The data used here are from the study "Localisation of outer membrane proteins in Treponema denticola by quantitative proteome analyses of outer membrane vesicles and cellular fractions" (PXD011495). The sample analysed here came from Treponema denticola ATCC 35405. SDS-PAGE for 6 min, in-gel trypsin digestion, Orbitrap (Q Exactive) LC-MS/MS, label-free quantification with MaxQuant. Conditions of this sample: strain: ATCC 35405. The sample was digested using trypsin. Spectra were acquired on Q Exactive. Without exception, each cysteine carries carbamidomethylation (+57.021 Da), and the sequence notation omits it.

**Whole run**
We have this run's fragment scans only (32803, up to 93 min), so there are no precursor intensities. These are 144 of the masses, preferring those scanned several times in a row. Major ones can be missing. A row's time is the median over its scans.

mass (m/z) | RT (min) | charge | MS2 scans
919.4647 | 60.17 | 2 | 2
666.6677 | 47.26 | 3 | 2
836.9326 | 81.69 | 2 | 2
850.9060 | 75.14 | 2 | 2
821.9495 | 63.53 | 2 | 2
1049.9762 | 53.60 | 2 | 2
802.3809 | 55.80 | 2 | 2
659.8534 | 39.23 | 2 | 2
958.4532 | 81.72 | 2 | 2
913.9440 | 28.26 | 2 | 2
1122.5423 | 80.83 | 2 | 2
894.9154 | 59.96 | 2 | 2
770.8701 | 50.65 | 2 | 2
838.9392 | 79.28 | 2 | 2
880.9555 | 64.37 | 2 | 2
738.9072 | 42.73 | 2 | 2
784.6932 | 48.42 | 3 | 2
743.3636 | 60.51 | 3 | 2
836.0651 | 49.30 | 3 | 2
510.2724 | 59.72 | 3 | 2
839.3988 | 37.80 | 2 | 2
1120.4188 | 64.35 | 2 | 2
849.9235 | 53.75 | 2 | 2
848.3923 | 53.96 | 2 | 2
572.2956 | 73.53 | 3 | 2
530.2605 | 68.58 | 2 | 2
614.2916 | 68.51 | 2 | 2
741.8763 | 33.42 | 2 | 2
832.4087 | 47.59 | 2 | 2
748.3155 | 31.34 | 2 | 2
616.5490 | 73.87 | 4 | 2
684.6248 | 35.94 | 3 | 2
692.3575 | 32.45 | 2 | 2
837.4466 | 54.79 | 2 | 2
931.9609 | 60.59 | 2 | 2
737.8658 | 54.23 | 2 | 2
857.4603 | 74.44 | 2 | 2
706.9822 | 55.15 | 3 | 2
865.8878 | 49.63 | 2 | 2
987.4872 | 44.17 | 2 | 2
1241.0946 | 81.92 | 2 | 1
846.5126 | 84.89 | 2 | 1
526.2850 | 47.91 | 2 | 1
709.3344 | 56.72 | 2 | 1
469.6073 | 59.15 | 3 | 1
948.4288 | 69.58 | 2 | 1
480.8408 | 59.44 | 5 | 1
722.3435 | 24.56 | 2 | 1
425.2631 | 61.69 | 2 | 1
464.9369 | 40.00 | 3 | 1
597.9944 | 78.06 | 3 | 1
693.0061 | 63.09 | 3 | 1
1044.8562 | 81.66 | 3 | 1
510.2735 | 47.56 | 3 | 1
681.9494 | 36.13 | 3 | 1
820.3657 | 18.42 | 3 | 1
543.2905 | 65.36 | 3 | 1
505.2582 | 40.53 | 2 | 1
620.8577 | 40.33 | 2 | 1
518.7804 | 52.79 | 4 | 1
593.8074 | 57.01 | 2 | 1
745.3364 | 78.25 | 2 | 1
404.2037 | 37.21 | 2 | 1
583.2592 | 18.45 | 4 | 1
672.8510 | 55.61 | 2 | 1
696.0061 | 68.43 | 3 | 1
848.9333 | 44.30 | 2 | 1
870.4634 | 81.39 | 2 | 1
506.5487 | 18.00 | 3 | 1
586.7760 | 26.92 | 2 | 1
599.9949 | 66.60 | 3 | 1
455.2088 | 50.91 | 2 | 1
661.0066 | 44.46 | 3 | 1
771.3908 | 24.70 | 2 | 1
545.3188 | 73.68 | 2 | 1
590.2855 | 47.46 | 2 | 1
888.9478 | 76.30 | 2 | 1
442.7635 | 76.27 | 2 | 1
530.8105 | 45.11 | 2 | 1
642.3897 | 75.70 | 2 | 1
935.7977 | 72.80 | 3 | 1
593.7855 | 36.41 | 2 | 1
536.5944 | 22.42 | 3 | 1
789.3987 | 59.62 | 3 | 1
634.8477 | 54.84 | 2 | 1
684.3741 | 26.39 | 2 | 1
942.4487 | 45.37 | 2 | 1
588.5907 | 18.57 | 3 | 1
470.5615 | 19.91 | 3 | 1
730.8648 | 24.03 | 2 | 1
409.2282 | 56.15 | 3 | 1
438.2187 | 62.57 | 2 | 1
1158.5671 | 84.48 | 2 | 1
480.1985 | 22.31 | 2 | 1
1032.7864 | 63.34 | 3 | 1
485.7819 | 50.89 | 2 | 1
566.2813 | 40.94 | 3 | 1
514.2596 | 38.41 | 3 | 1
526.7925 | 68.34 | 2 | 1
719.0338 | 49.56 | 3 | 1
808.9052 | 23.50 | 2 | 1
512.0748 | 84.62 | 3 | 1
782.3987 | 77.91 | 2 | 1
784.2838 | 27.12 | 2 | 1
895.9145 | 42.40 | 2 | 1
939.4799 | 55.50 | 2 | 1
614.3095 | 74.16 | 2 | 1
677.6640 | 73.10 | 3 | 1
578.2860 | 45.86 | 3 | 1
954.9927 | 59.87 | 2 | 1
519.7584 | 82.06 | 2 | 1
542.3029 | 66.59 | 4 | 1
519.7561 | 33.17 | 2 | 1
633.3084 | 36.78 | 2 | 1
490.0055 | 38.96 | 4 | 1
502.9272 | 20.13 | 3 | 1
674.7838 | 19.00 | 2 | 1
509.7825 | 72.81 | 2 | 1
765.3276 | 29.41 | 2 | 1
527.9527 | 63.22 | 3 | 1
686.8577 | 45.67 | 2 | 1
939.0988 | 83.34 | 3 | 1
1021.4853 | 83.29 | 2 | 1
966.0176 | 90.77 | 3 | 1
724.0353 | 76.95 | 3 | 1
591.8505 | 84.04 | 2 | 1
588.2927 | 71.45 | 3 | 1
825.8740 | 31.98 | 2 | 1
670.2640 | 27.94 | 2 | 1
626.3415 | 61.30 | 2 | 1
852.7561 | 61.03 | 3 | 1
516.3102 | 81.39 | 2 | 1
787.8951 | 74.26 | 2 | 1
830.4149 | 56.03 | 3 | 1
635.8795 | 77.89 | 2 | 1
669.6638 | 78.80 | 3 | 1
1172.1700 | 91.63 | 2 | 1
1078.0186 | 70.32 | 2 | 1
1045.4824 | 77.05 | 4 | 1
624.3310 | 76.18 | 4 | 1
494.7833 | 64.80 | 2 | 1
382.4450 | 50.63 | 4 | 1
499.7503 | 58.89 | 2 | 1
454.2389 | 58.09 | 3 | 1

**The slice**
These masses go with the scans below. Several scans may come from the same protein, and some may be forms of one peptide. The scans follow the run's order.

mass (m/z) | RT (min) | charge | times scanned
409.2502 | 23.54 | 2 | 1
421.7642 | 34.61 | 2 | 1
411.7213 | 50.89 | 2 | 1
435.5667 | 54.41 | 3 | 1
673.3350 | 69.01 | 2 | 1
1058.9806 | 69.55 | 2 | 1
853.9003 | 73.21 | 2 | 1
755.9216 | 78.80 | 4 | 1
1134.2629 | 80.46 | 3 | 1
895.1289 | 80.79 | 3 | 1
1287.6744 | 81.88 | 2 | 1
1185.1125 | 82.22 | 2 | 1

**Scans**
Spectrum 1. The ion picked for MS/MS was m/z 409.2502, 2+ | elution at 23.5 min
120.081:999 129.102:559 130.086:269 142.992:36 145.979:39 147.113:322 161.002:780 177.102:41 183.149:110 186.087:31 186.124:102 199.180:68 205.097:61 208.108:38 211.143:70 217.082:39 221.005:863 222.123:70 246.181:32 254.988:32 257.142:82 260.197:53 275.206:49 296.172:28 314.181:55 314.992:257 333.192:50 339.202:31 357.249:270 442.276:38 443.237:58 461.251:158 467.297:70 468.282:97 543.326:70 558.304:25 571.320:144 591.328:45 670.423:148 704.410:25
Ions assigned:
Imm-F: 120.081
y1-H2O: 129.102
y1: 147.113
y3: 357.249
y1-NH3: 130.086
b4: 461.251
y6: 670.423
int PI-CO: 183.149
int GK: 186.124
y4-NH3: 468.282
int PI: 211.143
y4-H2O: 467.297
b4-H2O^2: 222.123
b2: 205.097
b4-H2O: 443.237
int GKQ: 314.181
y2: 260.197
b3: 333.192
a2: 177.102
int QPI: 339.202
b5: 558.304
Putative peptide: FGKQPIK - almost certain

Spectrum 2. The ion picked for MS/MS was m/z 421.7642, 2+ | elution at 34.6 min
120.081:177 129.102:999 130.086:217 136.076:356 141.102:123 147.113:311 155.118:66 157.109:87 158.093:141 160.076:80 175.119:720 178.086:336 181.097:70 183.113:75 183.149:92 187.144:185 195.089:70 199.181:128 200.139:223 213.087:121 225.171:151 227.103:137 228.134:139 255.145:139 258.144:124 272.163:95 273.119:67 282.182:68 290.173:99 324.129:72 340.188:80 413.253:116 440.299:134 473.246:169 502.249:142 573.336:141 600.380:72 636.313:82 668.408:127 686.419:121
Ions assigned:
y1: 175.119
y1-NH3: 158.093
y5: 573.336
b4: 440.299
b6: 668.408
y6: 686.419
p-NH3^2: 413.253
y1-H2O: 157.109
y2-NH3: 273.119
Putative peptide: RIAVLDR - highly likely

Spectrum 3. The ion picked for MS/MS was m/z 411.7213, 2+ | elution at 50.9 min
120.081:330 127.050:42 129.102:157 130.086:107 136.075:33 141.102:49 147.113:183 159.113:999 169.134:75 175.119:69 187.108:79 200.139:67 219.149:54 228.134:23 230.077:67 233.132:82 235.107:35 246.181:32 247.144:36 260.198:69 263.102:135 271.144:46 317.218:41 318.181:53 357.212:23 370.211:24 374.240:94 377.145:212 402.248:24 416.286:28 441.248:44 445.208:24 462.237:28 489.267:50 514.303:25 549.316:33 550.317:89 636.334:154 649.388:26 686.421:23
Ions assigned:
a2: 159.113
Imm-F: 120.081
int FDN: 377.145
y1: 147.113
y1-H2O: 129.102
y5: 636.334
int FD: 263.102
y1-NH3: 130.086
y3: 374.240
b2: 187.108
y2: 260.198
int DN: 230.077
int NL-CO: 200.139
int VF-CO: 219.149
y4: 489.267
int VF: 247.144
int FD-CO: 235.107
y3-NH3: 357.212
int NL: 228.134
Putative peptide: SVFDNLK - highly likely

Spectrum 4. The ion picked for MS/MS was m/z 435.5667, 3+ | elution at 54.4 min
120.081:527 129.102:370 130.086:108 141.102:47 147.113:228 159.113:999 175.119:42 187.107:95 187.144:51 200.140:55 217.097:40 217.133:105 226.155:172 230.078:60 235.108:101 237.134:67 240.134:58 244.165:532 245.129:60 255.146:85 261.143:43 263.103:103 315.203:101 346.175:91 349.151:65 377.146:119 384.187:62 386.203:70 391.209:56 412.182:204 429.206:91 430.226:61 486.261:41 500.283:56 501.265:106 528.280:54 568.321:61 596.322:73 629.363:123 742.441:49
Relative to scan 3, the neutral mass is about 482.25 Da heavier. Recurring here: scan 3's b2 and y1. Shifted by that mass: scan 3's y2 to 742.441 (y7 here).
Ions assigned:
a2: 159.113
y2: 244.165
Imm-F: 120.081
y1-H2O: 129.102
y1: 147.113
y2-H2O: 226.155
y6: 629.363
int FDN: 377.146
y1-NH3: 130.086
y5: 501.265
int FD: 263.103
int FD-CO: 235.108
y3: 315.203
b2: 187.107
int KADA: 386.203
y4: 430.226
int DN: 230.078
int KA: 200.140
y7: 742.441
y9^2: 486.261
Putative peptide: SVFDNLKADAPK - almost certain

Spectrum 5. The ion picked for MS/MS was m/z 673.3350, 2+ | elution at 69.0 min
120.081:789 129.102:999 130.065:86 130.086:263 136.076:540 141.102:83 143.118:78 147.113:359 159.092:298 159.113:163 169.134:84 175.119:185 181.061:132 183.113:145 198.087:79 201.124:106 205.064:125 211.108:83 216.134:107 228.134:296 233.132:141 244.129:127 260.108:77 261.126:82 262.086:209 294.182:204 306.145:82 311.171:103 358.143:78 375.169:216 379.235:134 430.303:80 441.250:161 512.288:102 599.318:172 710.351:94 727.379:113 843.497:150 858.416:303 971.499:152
Ions assigned:
y1-H2O: 129.102
Imm-F: 120.081
y1: 147.113
y7: 858.416
b2: 228.134
y1-NH3: 130.086
b3: 375.169
int NM(ox): 262.086
y2: 294.182
y5: 599.318
y3: 441.250
y8: 971.499
int M(ox)I-CO: 233.132
y6: 727.379
b3-CH4SO: 311.171
y4: 512.288
y6-NH3: 710.351
b2-NH3: 211.108
int SAF: 306.145
int M(ox)I: 261.126
b3-NH3: 358.143
int MQ: 260.108
Putative peptide: INM(ox)IMQSAFFK - almost certain

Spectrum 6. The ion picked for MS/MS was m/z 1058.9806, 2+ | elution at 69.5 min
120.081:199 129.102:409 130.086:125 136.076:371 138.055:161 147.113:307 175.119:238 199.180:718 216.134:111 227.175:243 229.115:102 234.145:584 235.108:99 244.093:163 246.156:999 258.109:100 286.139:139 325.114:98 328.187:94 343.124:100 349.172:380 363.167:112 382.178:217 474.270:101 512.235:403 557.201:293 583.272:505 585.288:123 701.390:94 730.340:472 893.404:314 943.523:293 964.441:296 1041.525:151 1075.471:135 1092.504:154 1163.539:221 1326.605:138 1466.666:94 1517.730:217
Ions assigned:
a2: 199.180
y2: 234.145
y5: 583.272
y6: 730.340
y1-H2O: 129.102
y4: 512.235
y3: 349.172
Imm-Y: 136.076
y7: 893.404
y1: 147.113
y8: 964.441
b2: 227.175
y10: 1163.539
int AYF: 382.178
Imm-F: 120.081
y9: 1092.504
int IGD: 286.139
y11: 1326.605
y9-NH3: 1075.471
y1-NH3: 130.086
int YAQ: 363.167
y2-H2O: 216.134
int YA: 235.108
y13-CH4SO: 1466.666
Putative peptide: IIGDSTGM(ox)YAQAYFAYDSK - almost certain

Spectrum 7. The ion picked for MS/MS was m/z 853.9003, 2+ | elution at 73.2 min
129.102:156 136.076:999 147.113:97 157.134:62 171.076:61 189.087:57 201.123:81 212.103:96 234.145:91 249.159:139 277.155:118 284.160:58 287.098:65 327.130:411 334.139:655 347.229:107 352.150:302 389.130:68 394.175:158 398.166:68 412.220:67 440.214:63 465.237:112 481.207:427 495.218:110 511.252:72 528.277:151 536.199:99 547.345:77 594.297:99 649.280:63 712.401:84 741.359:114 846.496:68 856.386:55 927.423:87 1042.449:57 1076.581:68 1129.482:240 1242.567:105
Ions assigned:
Imm-Y: 136.076
b3-H2O: 334.139
y4: 481.207
b3: 352.150
y10: 1129.482
y3: 394.175
y1-H2O: 129.102
int YL-CO: 249.159
int YL: 277.155
y6: 741.359
b4: 465.237
y11: 1242.567
y5: 594.297
y1: 147.113
y2: 234.145
y8: 927.423
int IS: 201.123
int SDAD: 389.130
b2-H2O: 171.076
b2: 189.087
y9: 1042.449
y7: 856.386
Putative peptide: STYLISDADFISCSK - almost certain

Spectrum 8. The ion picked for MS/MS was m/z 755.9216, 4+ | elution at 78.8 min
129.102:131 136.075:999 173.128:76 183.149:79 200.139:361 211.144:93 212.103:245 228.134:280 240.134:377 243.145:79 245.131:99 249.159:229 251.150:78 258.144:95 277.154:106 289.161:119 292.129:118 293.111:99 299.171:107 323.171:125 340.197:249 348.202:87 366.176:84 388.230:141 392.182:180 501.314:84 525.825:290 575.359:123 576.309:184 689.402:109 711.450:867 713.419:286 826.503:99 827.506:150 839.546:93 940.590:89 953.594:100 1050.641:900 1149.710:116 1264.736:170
Ions assigned:
Imm-Y: 136.075
y10: 1050.641
y7: 711.450
b3-H2O: 240.134
y10^2: 525.825
int PNK: 340.197
int PN: 212.103
int LY-CO: 249.159
int PLHLD: 576.309
int YID: 392.182
y12: 1264.736
y4: 388.230
y11^2: 575.359
y3: 289.161
int GAY: 292.129
y11: 1149.710
int PLHLDI: 689.402
int LY: 277.154
y9: 953.594
int YE: 293.111
b3: 258.144
int PL: 211.144
y8: 839.546
int PLH: 348.202
int HLD: 366.176
y5: 501.314
int NK: 243.145
int PL-CO: 183.149
int LH: 251.150
Putative peptide: GSLYEPLHLDILGAYIDVPNKPLIVGGR with an M+1 precursor - highly likely

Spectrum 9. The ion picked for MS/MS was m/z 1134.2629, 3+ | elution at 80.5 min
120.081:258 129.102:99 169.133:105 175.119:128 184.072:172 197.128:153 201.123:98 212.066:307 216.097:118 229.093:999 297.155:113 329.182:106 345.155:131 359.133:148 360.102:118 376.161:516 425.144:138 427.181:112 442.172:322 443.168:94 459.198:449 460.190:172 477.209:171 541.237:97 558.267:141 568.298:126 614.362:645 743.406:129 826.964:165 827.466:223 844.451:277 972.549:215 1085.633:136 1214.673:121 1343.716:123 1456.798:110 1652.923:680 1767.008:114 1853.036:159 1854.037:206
Ions assigned:
b2: 229.093
y15: 1652.923
y6: 614.362
b3: 376.161
b4-H2O: 459.198
b2-NH3: 212.066
y8: 844.451
Imm-F: 120.081
y15^2+i: 827.466
y9: 972.549
y17+i: 1854.037
b4: 477.209
y15^2: 826.964
y17: 1853.036
int PV: 197.128
b3-NH3: 359.133
b5-H2O: 558.267
y10: 1085.633
y7: 743.406
y1: 175.119
int PVLEE: 568.298
y12: 1343.716
y11: 1214.673
int EDD: 360.102
int TN: 216.097
y13: 1456.798
int ITN: 329.182
int PV-CO: 169.133
int TV: 201.123
Putative peptide: NNFTVGIEDDITNLSLPVLEEIKTEPAGTIR with an M+2 precursor - highly likely

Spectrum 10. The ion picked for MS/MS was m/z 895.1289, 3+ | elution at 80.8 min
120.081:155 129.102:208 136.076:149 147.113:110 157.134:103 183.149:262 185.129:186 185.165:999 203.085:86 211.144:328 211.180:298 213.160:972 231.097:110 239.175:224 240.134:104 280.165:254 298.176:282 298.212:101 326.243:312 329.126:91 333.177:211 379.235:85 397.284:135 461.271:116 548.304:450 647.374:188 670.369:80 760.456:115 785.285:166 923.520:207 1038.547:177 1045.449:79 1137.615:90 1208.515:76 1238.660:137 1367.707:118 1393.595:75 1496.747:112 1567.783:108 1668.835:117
Ions assigned:
a2: 185.165
b2: 213.160
y5: 548.304
b3: 326.243
y3: 333.177
y1-H2O: 129.102
y8: 923.520
y6: 647.374
int IA: 185.129
y9: 1038.547
Imm-Y: 136.076
y11: 1238.660
b4: 397.284
y12: 1367.707
y15: 1668.835
y4: 461.271
y7: 760.456
y13: 1496.747
y1: 147.113
int TE: 231.097
y14: 1567.783
int IA-CO: 157.134
int IIA: 298.212
y10: 1137.615
int AM: 203.085
Putative peptide: VIIAMGSITETAEETVDYLVSKGEK - almost certain

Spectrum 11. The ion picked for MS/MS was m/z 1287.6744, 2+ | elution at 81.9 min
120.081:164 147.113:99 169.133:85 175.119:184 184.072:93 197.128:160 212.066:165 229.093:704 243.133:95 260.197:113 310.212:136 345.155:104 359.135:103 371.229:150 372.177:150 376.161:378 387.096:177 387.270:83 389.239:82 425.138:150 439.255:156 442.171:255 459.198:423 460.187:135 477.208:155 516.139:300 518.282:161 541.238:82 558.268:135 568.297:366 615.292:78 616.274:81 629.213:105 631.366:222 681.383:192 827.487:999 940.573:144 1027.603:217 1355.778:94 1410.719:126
Ions assigned:
y7: 827.487
b2: 229.093
b4-H2O: 459.198
b3: 376.161
int PVLEE: 568.297
y5: 631.366
y9: 1027.603
int PVLEEI: 681.383
b2-NH3: 212.066
Imm-F: 120.081
y4: 518.282
int PV: 197.128
int PVLE: 439.255
b4: 477.208
y3-H2O: 371.229
int LEE: 372.177
y8: 940.573
int LPV: 310.212
b5-H2O: 558.268
b4-NH3: 460.187
y2: 260.197
b3-NH3: 359.135
y1: 147.113
int IE: 243.133
y12: 1355.778
int PV-CO: 169.133
y3: 389.239
b6-NH3: 616.274
b6-H2O: 615.292
Putative peptide: NNFTVGIEDDITNLSLPVLEEIK with an M+1 precursor - almost certain

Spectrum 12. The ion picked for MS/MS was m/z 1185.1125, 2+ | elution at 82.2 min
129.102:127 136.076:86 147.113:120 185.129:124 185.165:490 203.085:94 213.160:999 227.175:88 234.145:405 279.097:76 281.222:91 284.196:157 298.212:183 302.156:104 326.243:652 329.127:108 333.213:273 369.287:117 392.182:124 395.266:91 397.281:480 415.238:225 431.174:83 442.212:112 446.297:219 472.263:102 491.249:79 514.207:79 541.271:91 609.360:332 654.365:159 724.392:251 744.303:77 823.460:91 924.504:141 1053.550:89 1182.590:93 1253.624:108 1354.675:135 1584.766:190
Against scan 10, the neutral mass is about 314.15 Da lighter. Recurring here: scan 10's b2, b3, b4 and y1. Moved by the same mass: that scan's y5 to 234.145 (y2 here), y6 to 333.213 (y3 here), y7 to 446.297 (y4 here), y8 to 609.360 (y5 here), y9 to 724.392 (y6 here).
Ions assigned:
b2: 213.160
b3: 326.243
a2: 185.165
b4: 397.281
y2: 234.145
y5: 609.360
y3: 333.213
y6: 724.392
y4: 446.297
y14: 1584.766
int IIA: 298.212
b7-H2O: 654.365
y8: 924.504
y12: 1354.675
y1-H2O: 129.102
int IA: 185.129
int DYL: 392.182
y1: 147.113
a4: 369.287
y11: 1253.624
int AM: 203.085
y10: 1182.590
y7: 823.460
y9: 1053.550
int II: 227.175
Imm-Y: 136.076
int ETAE: 431.174
int VDYL: 491.249
int DY: 279.097
Putative peptide: VIIAMGSITETAEETVDYLVSK - almost certain

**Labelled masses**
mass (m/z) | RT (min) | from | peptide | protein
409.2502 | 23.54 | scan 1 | FGKQPIK | Pyruvate-ferredoxin oxidoreductase (Q73KL9)
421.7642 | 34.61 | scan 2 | RIAVLDR | Pyruvate-ferredoxin oxidoreductase (Q73KL9)
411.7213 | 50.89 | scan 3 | SVFDNLK | Pyruvate-ferredoxin oxidoreductase (Q73KL9)
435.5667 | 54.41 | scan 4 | SVFDNLKADAPK | Pyruvate-ferredoxin oxidoreductase (Q73KL9)
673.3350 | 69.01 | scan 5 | INM(ox)IMQSAFFK | Pyruvate-ferredoxin oxidoreductase (Q73KL9)
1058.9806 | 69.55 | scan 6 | IIGDSTGM(ox)YAQAYFAYDSK | Pyruvate-ferredoxin oxidoreductase (Q73KL9)
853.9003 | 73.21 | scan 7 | STYLISDADFISCSK | Pyruvate-ferredoxin oxidoreductase (Q73KL9)
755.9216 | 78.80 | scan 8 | GSLYEPLHLDILGAYIDVPNKPLIVGGR with an M+1 precursor | Pyruvate-ferredoxin oxidoreductase (Q73KL9)
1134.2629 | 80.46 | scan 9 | NNFTVGIEDDITNLSLPVLEEIKTEPAGTIR with an M+2 precursor | Pyruvate-ferredoxin oxidoreductase (Q73KL9)
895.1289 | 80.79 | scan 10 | VIIAMGSITETAEETVDYLVSKGEK | Pyruvate-ferredoxin oxidoreductase (Q73KL9)
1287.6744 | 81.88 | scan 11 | NNFTVGIEDDITNLSLPVLEEIK with an M+1 precursor | Pyruvate-ferredoxin oxidoreductase (Q73KL9)
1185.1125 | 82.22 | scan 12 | VIIAMGSITETAEETVDYLVSK | Pyruvate-ferredoxin oxidoreductase (Q73KL9)

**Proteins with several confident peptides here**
- Scans 1, 2, 3, 4, 5, 6, 7, 8, 9, 10, 11 and 12: 12 peptides of Pyruvate-ferredoxin oxidoreductase (TDE_2198, Q73KL9). These scans cover residues 272-296, 323-329, 334-361, 376-418, 439-457, 469-490 and 557-567 of its 1201 residues.